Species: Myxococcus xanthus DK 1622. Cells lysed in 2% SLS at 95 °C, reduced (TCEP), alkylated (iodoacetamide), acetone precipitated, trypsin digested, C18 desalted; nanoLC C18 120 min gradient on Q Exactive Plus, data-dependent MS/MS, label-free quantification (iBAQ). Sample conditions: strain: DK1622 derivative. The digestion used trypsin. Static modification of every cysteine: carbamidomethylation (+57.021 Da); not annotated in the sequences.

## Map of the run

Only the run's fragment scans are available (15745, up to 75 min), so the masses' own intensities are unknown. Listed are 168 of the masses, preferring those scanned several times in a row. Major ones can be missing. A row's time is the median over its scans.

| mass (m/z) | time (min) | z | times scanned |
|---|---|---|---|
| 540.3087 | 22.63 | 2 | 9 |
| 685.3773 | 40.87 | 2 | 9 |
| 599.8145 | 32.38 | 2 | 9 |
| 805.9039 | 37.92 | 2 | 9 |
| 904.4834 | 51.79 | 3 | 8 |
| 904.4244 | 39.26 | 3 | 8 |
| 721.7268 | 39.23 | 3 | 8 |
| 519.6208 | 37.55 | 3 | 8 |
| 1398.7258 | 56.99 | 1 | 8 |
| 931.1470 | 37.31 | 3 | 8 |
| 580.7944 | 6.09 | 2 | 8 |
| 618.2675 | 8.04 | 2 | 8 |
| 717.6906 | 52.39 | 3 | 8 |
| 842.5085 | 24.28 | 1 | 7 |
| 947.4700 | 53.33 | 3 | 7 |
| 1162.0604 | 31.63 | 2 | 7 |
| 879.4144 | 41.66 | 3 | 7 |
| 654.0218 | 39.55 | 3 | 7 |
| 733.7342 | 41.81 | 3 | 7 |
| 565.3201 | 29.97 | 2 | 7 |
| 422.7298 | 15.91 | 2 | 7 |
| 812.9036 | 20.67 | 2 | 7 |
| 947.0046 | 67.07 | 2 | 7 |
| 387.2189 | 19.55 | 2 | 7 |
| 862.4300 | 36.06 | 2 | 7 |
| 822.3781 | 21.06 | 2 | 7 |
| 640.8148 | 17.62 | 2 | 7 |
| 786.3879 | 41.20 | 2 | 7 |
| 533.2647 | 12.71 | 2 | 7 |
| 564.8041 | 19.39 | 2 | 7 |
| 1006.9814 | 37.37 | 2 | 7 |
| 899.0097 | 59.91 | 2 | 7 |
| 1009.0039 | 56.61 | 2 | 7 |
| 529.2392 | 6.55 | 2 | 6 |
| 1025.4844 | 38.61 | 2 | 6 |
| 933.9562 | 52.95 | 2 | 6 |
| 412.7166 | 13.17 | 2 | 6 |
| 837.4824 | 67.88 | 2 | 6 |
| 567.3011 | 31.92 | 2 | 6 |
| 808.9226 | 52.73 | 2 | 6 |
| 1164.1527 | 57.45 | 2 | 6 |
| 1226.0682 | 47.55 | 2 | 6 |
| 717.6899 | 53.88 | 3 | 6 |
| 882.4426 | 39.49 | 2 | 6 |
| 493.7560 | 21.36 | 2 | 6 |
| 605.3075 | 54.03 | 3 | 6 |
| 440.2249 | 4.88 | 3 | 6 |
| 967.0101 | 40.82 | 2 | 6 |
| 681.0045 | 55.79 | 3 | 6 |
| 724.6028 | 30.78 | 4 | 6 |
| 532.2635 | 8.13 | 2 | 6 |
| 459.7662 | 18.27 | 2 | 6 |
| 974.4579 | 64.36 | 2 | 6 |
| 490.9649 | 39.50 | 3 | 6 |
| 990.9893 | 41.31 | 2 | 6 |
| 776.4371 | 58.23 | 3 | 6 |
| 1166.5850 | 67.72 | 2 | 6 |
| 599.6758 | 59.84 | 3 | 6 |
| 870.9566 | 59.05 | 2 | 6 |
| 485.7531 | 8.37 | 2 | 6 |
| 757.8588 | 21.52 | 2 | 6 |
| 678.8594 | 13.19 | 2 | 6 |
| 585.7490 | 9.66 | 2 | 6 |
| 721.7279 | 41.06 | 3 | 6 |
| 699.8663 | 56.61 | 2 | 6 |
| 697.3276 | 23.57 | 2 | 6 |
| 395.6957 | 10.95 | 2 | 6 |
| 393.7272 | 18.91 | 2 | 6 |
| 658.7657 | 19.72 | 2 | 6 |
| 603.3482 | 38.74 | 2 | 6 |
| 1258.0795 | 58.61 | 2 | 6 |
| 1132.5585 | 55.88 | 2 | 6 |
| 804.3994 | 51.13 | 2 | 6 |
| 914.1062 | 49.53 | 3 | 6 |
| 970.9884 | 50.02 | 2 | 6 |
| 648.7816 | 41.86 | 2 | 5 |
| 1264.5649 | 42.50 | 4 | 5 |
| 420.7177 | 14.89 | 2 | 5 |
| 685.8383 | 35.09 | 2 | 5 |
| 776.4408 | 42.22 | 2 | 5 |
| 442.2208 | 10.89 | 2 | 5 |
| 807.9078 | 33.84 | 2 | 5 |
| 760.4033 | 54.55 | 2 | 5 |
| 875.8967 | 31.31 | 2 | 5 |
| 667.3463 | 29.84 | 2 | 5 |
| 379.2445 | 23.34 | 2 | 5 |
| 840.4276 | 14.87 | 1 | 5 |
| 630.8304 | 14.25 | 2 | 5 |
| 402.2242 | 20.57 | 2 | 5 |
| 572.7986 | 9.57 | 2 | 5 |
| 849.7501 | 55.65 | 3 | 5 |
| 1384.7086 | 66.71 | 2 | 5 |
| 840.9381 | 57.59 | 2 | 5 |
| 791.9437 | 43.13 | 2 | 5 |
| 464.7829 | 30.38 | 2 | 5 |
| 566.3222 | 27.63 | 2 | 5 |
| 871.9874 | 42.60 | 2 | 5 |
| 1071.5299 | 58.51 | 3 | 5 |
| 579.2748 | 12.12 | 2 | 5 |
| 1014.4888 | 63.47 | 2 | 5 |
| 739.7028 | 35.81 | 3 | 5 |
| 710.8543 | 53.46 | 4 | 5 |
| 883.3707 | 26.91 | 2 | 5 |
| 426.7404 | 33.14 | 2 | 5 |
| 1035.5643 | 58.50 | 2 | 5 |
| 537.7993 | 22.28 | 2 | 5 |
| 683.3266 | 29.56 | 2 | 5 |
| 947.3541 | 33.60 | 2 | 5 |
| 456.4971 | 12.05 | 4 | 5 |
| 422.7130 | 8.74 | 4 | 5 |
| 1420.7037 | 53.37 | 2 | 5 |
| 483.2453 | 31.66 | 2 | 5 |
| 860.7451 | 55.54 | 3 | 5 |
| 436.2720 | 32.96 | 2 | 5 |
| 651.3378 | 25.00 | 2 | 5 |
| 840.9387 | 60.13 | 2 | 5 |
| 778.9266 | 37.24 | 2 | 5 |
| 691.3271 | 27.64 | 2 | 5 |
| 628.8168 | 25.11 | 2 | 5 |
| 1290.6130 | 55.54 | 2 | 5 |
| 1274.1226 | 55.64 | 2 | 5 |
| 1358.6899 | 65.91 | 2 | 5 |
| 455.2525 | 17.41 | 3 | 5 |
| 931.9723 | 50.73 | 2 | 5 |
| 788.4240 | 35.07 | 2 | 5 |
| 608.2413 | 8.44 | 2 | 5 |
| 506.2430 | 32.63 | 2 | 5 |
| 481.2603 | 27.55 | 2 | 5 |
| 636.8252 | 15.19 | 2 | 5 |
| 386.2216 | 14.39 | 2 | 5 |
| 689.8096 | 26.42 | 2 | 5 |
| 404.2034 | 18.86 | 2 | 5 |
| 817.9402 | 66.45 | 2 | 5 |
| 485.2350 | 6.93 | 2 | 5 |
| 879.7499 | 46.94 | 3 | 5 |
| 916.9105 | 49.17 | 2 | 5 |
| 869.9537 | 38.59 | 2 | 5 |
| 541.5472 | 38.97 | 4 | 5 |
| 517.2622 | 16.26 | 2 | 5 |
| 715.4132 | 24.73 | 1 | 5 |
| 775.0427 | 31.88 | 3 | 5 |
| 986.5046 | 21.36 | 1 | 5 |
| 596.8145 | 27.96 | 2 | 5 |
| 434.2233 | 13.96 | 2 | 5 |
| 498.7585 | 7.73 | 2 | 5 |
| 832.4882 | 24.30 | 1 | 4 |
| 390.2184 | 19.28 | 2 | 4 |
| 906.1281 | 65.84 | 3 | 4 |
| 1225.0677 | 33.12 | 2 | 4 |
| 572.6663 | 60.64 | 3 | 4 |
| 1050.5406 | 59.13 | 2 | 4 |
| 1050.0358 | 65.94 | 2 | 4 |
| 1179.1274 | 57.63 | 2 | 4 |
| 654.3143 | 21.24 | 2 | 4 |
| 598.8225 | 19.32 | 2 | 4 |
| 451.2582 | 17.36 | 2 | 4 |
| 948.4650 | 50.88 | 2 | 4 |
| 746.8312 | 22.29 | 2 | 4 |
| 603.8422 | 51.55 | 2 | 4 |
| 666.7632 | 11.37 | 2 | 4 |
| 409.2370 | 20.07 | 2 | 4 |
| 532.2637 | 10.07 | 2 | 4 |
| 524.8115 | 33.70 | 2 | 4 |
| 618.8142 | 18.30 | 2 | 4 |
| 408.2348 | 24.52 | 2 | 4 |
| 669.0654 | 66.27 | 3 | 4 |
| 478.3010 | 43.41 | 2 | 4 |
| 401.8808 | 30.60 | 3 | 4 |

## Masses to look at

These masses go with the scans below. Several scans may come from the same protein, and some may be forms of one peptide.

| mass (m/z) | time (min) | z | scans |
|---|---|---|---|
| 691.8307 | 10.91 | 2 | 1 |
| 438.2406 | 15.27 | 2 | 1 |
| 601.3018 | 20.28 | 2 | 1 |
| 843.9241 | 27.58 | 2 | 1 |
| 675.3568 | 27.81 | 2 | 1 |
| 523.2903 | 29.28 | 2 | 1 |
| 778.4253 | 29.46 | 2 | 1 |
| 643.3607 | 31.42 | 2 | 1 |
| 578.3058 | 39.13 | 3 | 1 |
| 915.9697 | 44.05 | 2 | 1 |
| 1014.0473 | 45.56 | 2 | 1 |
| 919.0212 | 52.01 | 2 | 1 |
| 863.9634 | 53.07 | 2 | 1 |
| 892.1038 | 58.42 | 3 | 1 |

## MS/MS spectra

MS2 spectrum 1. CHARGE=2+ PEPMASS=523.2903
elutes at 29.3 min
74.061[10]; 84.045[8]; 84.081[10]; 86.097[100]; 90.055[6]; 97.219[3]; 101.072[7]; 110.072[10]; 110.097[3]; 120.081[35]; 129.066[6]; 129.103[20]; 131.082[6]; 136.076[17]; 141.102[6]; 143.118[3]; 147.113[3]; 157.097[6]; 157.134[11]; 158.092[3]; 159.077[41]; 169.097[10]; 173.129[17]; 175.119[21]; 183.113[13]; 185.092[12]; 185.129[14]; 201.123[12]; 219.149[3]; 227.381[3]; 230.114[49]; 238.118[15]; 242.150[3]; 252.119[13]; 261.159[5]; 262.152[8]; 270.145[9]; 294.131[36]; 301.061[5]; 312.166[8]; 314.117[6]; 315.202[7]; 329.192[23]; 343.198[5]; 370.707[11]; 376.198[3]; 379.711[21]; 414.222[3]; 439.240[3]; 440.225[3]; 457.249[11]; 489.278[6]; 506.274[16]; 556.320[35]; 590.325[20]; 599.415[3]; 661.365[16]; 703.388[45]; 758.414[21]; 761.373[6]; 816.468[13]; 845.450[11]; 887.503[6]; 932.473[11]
ID: TGALFVQPGR [90%]
What each peak is:
* 74.06 = a1
* 84.05 = immonium Q-NH3
* 86.10 = immonium L/I
* 101.07 = immonium Q
* 120.08 = immonium F
* 129.07 = GA internal
* 131.08 = a2
* 157.13 = AL-CO internal
* 158.09 = y1-NH3
* 159.08 = b2
* 175.12 = y1
* 185.13 = AL internal
* 230.11 = b3
* 242.15 = GAL internal
* 261.16 = LF internal
* 312.17 = y3-NH3
* 315.20 = a4
* 329.19 = y3
* 343.20 = b4
* 439.24 = y4-H2O
* 440.23 = y4-NH3
* 457.25 = y4
* 556.32 = y5
* 703.39 = y6
* 816.47 = y7
* 887.50 = y8

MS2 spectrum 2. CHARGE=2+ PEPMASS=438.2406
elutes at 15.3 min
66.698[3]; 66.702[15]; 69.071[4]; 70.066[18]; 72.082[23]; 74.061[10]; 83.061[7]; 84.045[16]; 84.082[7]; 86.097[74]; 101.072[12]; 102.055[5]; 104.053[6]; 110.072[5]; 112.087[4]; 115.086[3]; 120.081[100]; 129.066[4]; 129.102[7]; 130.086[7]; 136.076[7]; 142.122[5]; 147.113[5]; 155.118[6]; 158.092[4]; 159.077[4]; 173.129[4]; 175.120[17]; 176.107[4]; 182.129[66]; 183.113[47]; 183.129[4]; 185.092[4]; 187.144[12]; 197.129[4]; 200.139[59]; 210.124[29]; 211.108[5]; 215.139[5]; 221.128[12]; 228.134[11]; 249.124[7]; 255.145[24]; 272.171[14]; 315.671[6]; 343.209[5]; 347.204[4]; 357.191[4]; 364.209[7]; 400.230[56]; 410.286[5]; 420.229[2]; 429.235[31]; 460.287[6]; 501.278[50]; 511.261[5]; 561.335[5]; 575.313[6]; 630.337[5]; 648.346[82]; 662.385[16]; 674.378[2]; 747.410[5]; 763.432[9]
ID: QVFTGAPR [99%]
What each peak is:
* 70.07 = immonium P
* 72.08 = immonium V
* 74.06 = immonium T
* 84.05 = immonium Q-NH3
* 101.07 = a1
* 112.09 = immonium R-NH3
* 120.08 = immonium F
* 129.07 = GA internal
* 158.09 = y1-NH3
* 159.08 = TG internal
* 175.12 = y1
* 200.14 = a2
* 210.12 = b2-H2O
* 211.11 = b2-NH3
* 221.13 = FT-CO internal
* 228.13 = b2
* 249.12 = FT internal
* 255.15 = y2-NH3
* 272.17 = y2
* 315.67 = y6-H2O^2
* 343.21 = y3
* 347.20 = a3
* 357.19 = b3-H2O
* 400.23 = y4
* 429.24 = p-H2O^2
* 501.28 = y5
* 630.34 = y6-H2O
* 648.35 = y6
* 747.41 = y7
Probable co-eluting peptide: ITTTLATR, 2+, precursor 438.76. Ions: b2 215.14, y4 460.29, y5 561.34, y6 662.39, y7 763.43

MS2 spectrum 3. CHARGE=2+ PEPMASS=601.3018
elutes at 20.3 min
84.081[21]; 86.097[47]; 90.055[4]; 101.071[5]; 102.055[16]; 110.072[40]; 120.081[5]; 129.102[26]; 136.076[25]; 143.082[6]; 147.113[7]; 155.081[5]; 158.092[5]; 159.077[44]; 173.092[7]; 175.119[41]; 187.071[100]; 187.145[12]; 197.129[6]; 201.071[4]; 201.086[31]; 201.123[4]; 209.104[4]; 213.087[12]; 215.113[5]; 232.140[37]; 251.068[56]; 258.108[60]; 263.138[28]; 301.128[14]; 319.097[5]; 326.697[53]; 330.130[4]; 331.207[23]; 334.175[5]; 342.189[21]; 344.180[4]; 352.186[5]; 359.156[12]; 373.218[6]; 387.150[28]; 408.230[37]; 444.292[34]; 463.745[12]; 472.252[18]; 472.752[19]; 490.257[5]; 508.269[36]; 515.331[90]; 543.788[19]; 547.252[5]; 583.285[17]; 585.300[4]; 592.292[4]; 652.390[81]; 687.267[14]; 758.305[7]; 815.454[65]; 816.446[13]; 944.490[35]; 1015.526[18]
ID: DAAEYHALVGR [99%]
What each peak is:
* 86.10 = immonium L/I
* 102.06 = immonium E
* 110.07 = immonium H
* 136.08 = immonium Y
* 143.08 = AA internal
* 158.09 = y1-NH3
* 159.08 = a2
* 173.09 = AE-CO internal
* 175.12 = y1
* 187.07 = b2
* 201.09 = AE internal
* 209.10 = HA internal
* 215.11 = y2-NH3
* 232.14 = y2
* 258.11 = b3
* 301.13 = YH internal
* 326.70 = y6^2
* 331.21 = y3
* 359.16 = a4
* 387.15 = b4
* 408.23 = y7^2
* 444.29 = y4
* 463.75 = y8-H2O^2
* 472.75 = y8^2
* 508.27 = y9^2
* 515.33 = y5
* 543.79 = y10^2
* 592.29 = p-H2O^2
* 652.39 = y6
* 687.27 = b6
* 758.31 = b7
* 815.45 = y7
* 944.49 = y8
* 1015.53 = y9

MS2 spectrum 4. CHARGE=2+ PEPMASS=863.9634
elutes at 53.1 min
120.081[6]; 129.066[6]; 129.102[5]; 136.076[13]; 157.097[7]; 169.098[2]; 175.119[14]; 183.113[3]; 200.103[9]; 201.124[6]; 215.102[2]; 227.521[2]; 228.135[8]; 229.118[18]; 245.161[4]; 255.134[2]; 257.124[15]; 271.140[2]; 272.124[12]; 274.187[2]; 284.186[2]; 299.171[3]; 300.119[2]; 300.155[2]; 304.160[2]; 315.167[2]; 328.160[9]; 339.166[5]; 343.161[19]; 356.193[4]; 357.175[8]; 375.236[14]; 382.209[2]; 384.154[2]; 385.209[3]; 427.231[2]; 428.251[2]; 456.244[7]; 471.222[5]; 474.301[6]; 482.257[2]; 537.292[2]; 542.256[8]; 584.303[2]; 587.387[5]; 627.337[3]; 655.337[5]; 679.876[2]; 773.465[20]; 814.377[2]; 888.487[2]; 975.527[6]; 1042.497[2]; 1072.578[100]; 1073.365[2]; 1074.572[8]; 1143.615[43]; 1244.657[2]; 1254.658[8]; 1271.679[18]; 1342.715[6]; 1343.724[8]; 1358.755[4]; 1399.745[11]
ID: IDVGAQAPSDWLVTVR [99%]
What each peak is:
* 129.07 = GA internal
* 129.10 = VG-CO internal
* 157.10 = VG internal
* 169.10 = AP internal
* 175.12 = y1
* 200.10 = AQ internal
* 201.12 = a2
* 215.10 = DV internal
* 228.14 = VGA internal
* 229.12 = b2
* 257.12 = GAQ internal
* 271.14 = AQA internal
* 272.12 = DVG internal
* 274.19 = y2
* 300.12 = PSD internal
* 328.16 = GAQA internal
* 343.16 = DVGA internal
* 356.19 = VGAQ internal
* 375.24 = y3
* 385.21 = b4
* 428.25 = a5
* 456.24 = b5
* 474.30 = y4
* 584.30 = b6
* 587.39 = y5
* 627.34 = y11-H2O^2
* 655.34 = b7
* 773.47 = y6
* 888.49 = y7
* 975.53 = y8
* 1072.58 = y9
* 1143.62 = y10
* 1254.66 = y11-NH3
* 1271.68 = y11
* 1342.72 = y12
* 1343.72 = y12 M+1
* 1399.75 = y13

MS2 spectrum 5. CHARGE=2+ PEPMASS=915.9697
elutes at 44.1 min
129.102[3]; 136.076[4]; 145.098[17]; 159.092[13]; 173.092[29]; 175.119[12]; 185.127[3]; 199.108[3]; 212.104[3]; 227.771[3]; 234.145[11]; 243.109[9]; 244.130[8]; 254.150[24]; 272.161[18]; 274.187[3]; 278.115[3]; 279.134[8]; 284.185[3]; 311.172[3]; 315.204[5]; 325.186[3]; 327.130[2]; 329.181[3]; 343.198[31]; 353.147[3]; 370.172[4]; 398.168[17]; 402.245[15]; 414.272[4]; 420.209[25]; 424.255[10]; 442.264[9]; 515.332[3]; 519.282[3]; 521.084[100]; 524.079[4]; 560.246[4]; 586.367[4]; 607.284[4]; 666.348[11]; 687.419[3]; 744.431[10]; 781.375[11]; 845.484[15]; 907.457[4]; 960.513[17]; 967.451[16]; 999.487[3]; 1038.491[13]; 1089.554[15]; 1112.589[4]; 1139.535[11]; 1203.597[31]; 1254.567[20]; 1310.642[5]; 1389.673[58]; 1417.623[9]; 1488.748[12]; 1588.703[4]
ID: GTLAVWNEDTGTAIQVR [99%]
What each peak is:
* 145.10 = TA-CO internal
* 159.09 = immonium W
* 173.09 = TA internal
* 175.12 = y1
* 185.13 = LA internal
* 254.15 = b3-H2O
* 272.16 = b3
* 274.19 = y2
* 315.20 = a4
* 325.19 = b4-H2O
* 343.20 = b4
* 402.25 = y3
* 414.27 = a5
* 424.26 = b5-H2O
* 442.26 = b5
* 515.33 = y4
* 586.37 = y5
* 687.42 = y6
* 744.43 = y7
* 845.48 = y8
* 907.46 = p-NH3^2
* 960.51 = y9
* 1089.55 = y10
* 1203.60 = y11
* 1389.67 = y12
* 1488.75 = y13

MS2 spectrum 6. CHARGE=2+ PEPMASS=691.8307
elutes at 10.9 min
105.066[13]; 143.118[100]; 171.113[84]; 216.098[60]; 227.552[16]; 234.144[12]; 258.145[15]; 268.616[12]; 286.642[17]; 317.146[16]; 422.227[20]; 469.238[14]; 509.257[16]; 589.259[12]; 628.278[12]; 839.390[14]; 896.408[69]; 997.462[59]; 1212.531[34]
ID: AVSQTGGSWSSTSK [99%]
What each peak is:
* 143.12 = a2
* 171.11 = b2
* 216.10 = SQ internal
* 234.14 = y2
* 258.15 = b3
* 317.15 = SQT internal
* 422.23 = y4
* 469.24 = b5-H2O
* 509.26 = y5
* 839.39 = y8
* 896.41 = y9
* 997.46 = y10
* 1212.53 = y12

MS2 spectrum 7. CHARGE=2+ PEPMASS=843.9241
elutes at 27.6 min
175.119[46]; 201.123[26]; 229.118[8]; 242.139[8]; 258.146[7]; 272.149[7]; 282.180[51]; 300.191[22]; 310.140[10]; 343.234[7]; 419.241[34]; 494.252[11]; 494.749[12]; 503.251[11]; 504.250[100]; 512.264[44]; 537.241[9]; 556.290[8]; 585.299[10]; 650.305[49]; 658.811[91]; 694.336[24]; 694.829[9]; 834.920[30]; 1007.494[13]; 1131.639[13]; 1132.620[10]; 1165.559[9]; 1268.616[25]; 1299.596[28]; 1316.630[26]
ID: LSVAPPDSESREPFR [90%]
What each peak is:
* 175.12 = y1
* 201.12 = b2
* 258.15 = SVA internal
* 282.18 = b3-H2O
* 300.19 = b3
* 310.14 = PPD internal
* 419.24 = y3
* 504.25 = y8^2
* 650.31 = y11-NH3^2
* 658.81 = y11^2
* 694.34 = y12^2
* 834.92 = p-H2O^2
* 1007.49 = y8
* 1268.62 = b12
* 1299.60 = y11-NH3
* 1316.63 = y11

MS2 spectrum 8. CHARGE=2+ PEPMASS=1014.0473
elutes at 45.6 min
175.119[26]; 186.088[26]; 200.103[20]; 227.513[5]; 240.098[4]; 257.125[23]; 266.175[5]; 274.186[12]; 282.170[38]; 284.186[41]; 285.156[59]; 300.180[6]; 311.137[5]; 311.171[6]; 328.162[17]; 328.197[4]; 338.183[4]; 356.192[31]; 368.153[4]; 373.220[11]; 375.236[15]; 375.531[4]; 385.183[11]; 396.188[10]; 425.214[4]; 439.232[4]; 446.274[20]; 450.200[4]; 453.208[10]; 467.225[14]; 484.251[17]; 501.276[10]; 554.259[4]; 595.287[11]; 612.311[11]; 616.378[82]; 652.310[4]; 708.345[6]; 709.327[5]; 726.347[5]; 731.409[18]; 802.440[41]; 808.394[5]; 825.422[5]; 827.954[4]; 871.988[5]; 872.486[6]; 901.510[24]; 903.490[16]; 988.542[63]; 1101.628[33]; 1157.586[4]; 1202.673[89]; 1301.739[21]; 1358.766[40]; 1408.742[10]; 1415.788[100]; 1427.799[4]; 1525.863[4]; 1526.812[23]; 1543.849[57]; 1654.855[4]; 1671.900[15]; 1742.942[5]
ID: VGQAQQGGVTLSVADGLATVR [99%]
What each peak is:
* 175.12 = y1
* 186.09 = GQ internal
* 200.10 = QA internal
* 257.13 = QQ internal
* 274.19 = y2
* 285.16 = b3
* 328.16 = QAQ internal
* 328.20 = a4
* 338.18 = b4-H2O
* 356.19 = b4
* 375.24 = y3
* 385.18 = GQAQ internal
* 446.27 = y4
* 467.23 = b5-NH3
* 484.25 = b5
* 595.29 = b6-NH3
* 612.31 = b6
* 616.38 = y6
* 652.31 = b7-NH3
* 708.35 = b8-H2O
* 709.33 = b8-NH3
* 726.35 = b8
* 731.41 = y7
* 802.44 = y8
* 808.39 = b9-NH3
* 825.42 = b9
* 901.51 = y9
* 988.54 = y10
* 1101.63 = y11
* 1202.67 = y12
* 1301.74 = y13
* 1358.77 = y14
* 1415.79 = y15
* 1526.81 = y16-NH3
* 1543.85 = y16
* 1671.90 = y17
* 1742.94 = y18

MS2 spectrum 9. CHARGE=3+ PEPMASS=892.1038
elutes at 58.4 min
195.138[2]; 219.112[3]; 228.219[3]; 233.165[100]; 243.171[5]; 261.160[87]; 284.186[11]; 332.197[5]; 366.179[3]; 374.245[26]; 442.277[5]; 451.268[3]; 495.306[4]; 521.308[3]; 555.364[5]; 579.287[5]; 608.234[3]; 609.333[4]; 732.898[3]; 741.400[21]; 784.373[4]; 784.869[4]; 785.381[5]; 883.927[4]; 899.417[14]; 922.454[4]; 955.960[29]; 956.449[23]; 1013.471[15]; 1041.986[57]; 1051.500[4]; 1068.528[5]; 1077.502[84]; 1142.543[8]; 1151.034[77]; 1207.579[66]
ID: FILFAGDLTESGTRDELTEFQER [99%]
What each peak is:
* 219.11 = FA internal
* 233.17 = a2
* 261.16 = b2
* 332.20 = LFA internal
* 374.25 = b3
* 521.31 = b4
* 579.29 = y4
* 784.37 = y13^2
* 784.87 = y13^2 M+1
* 899.42 = y15^2
* 922.45 = y7
* 955.96 = y16^2
* 1013.47 = y17^2
* 1041.99 = y18^2
* 1051.50 = y8
* 1077.50 = y19^2
* 1151.03 = y20^2
* 1207.58 = y21^2

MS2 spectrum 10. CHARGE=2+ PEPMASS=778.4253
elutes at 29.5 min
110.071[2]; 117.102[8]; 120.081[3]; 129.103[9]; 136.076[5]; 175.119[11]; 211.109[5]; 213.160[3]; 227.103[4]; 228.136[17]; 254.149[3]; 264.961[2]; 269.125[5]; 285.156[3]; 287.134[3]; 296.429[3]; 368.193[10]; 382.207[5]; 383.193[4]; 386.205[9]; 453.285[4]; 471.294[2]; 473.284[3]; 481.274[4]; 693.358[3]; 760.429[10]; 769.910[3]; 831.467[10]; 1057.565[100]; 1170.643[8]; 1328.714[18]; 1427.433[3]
ID: VQGTLPEATSVGVAAR [99%]
What each peak is:
* 175.12 = y1
* 211.11 = b2-NH3
* 227.10 = PE internal
* 228.14 = b2
* 269.13 = QGT-H2O internal
* 285.16 = b3
* 287.13 = QGT internal
* 368.19 = b4-H2O
* 386.21 = b4
* 473.28 = y5
* 481.27 = b5-H2O
* 760.43 = y8
* 769.91 = p-NH3^2
* 831.47 = y9
* 1057.57 = y11
* 1170.64 = y12
* 1328.71 = y14

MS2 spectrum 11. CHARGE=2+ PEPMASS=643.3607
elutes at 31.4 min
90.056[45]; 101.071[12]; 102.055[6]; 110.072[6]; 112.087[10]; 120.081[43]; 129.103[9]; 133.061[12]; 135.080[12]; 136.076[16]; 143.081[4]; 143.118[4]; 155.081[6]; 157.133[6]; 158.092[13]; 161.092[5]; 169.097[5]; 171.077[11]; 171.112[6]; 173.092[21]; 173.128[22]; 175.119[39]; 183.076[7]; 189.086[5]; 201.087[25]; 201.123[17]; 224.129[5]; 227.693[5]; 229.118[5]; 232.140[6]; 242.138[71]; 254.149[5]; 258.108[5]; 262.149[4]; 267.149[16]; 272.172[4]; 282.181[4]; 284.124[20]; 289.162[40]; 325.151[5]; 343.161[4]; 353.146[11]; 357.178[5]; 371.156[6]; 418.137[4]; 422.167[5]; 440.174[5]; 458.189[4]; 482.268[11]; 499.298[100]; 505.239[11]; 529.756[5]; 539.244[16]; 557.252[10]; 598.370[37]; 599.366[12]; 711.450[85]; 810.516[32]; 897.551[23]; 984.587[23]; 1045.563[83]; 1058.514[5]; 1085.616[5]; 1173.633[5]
ID: EATSSVLVPVGAR [99%]
What each peak is:
* 102.06 = a1
* 112.09 = immonium R-NH3
* 158.09 = y1-NH3
* 161.09 = TS-CO internal
* 171.08 = TS-H2O internal
* 173.09 = a2
* 175.12 = y1
* 183.08 = b2-H2O
* 189.09 = TS internal
* 201.09 = b2
* 254.15 = PVG internal
* 284.12 = b3-H2O
* 371.16 = b4-H2O
* 458.19 = b5-H2O
* 482.27 = y5-NH3
* 499.30 = y5
* 557.25 = b6-H2O
* 598.37 = y6
* 711.45 = y7
* 810.52 = y8
* 897.55 = y9
* 984.59 = y10
* 1085.62 = y11

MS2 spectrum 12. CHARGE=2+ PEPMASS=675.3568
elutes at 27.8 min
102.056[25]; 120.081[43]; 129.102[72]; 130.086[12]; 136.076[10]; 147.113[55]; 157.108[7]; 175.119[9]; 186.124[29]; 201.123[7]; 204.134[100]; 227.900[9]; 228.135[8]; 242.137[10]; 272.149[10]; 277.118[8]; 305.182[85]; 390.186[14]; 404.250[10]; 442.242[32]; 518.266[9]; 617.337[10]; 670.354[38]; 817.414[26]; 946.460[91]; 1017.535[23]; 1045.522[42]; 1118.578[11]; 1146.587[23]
ID: RVADEVFEVTGK [99%]
What each peak is:
* 102.06 = immonium E
* 120.08 = immonium F
* 129.10 = y1-H2O
* 130.09 = y1-NH3
* 147.11 = y1
* 186.12 = y2-H2O
* 201.12 = VT internal
* 204.13 = y2
* 277.12 = FE internal
* 305.18 = y3
* 404.25 = y4
* 442.24 = b4
* 670.35 = b6
* 817.41 = b7
* 946.46 = b8
* 1017.54 = a9
* 1045.52 = b9
* 1118.58 = a10
* 1146.59 = b10

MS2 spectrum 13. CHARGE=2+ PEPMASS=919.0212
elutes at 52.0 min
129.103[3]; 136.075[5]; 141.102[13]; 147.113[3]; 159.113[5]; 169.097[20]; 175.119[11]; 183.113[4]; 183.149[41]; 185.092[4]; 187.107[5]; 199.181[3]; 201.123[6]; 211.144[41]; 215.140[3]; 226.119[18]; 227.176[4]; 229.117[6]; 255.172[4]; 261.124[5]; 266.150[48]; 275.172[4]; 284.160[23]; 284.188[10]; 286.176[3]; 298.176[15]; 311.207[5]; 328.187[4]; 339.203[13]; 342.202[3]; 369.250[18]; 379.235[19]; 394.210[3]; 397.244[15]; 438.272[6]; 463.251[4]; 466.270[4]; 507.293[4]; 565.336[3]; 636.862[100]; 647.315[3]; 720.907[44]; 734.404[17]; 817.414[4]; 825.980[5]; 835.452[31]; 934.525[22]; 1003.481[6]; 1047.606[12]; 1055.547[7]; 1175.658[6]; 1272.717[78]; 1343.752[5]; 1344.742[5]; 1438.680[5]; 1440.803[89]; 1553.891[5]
ID: VSPLPAPGALVTGTLSTGAK [99%]
What each peak is:
* 129.10 = y1-H2O
* 147.11 = y1
* 159.11 = a2
* 169.10 = b2-H2O
* 183.15 = PL-CO internal
* 185.09 = SP internal
* 187.11 = b2
* 201.12 = y2-NH3
* 211.14 = PL internal
* 215.14 = TL internal
* 226.12 = APG internal
* 266.15 = b3-H2O
* 275.17 = y3
* 284.16 = b3
* 298.18 = SPL internal
* 339.20 = PGAL internal
* 369.25 = a4
* 379.24 = b4-H2O
* 394.21 = PAPGA internal
* 397.24 = b4
* 438.27 = PGALV internal
* 463.25 = y5
* 507.29 = PAPGAL internal
* 565.34 = b6
* 636.86 = y14^2
* 720.91 = y16^2
* 734.40 = y8
* 825.98 = y18^2
* 835.45 = y9
* 934.53 = y10
* 1047.61 = y11
* 1175.66 = y13
* 1272.72 = y14
* 1343.75 = y15
* 1440.80 = y16
* 1553.89 = y17

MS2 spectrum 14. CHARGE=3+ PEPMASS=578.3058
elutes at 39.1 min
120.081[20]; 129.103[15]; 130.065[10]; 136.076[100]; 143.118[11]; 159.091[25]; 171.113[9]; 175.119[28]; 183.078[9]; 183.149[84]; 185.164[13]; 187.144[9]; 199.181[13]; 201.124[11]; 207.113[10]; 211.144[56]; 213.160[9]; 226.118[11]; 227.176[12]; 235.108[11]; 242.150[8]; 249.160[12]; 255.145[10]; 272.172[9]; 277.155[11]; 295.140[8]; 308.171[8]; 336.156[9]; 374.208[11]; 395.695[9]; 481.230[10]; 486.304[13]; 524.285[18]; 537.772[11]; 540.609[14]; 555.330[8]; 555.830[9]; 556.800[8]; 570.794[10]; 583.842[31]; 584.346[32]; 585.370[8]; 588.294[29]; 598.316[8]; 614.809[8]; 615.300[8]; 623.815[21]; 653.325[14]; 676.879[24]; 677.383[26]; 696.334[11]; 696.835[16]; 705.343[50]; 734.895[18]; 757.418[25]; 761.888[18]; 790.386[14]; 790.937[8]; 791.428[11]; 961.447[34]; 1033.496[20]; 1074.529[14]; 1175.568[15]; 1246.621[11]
ID: IPLYATLGNHETFTR [99%]
What each peak is:
* 120.08 = immonium F
* 136.08 = immonium Y
* 143.12 = LG-CO internal
* 171.11 = LG internal
* 175.12 = y1
* 183.15 = a2
* 207.11 = YA-CO internal
* 211.14 = b2
* 235.11 = YA internal
* 249.16 = LY-CO internal
* 277.16 = LY internal
* 336.16 = YAT internal
* 374.21 = PLY internal
* 395.70 = y6^2
* 481.23 = y8^2
* 524.29 = y4
* 537.77 = y9^2
* 540.61 = y14^3
* 588.29 = y10^2
* 614.81 = y11-H2O^2
* 615.30 = y11-NH3^2
* 623.82 = y11^2
* 653.33 = y5
* 696.33 = y12-H2O^2
* 696.84 = y12-NH3^2
* 705.34 = y12^2
* 761.89 = y13^2
* 790.39 = y6
* 961.45 = y8
* 1074.53 = y9
* 1175.57 = y10
* 1246.62 = y11

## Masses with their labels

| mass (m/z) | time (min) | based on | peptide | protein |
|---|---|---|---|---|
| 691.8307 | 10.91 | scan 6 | AVSQTGGSWSSTSK | SbsA Ig-like domain-containing protein (Q1D1B8) |
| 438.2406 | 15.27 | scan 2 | QVFTGAPR | gltA |
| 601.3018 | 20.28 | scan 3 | DAAEYHALVGR | Metallophosphoesterase (Q1DFM5) |
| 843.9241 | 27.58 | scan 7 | LSVAPPDSESREPFR | Metallophosphoesterase (Q1DFM5) |
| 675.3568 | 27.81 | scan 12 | RVADEVFEVTGK | gltA |
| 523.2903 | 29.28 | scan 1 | TGALFVQPGR | SbsA Ig-like domain-containing protein (Q1D1B8) |
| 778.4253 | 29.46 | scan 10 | VQGTLPEATSVGVAAR | SbsA Ig-like domain-containing protein (Q1D1B8) |
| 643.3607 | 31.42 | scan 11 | EATSSVLVPVGAR | SbsA Ig-like domain-containing protein (Q1D1B8) |
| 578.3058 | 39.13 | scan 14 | IPLYATLGNHETFTR | Metallophosphoesterase (Q1DFM5) |
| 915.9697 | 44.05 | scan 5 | GTLAVWNEDTGTAIQVR | SbsA Ig-like domain-containing protein (Q1D1B8) |
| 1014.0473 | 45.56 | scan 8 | VGQAQQGGVTLSVADGLATVR | Metallophosphoesterase (Q1DFM5) |
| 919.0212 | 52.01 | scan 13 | VSPLPAPGALVTGTLSTGAK | SbsA Ig-like domain-containing protein (Q1D1B8) |
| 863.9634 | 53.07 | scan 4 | IDVGAQAPSDWLVTVR | Metallophosphoesterase (Q1DFM5) |
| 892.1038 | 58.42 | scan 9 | FILFAGDLTESGTRDELTEFQER | Metallophosphoesterase (Q1DFM5) |

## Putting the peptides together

- Scans 1, 5, 6, 10, 11 and 13: 6 peptides of SbsA Ig-like domain-containing protein (MXAN_5408, Q1D1B8). These scans cover residues 254-273, 301-316, 534-550, 807-820 and 875-897 of its 1280 residues.
- Scans 2 and 12: 2 peptides of Citrate synthase (gltA, Q1D6L0). These scans cover residues 324-335 and 414-421 of its 433 residues.
- Scans 3, 4, 7, 8, 9 and 14: 6 peptides of Metallophosphoesterase (MXAN_0267, Q1DFM5). These scans cover residues 30-50, 70-85, 130-144, 173-195 and 202-227 of its 367 residues.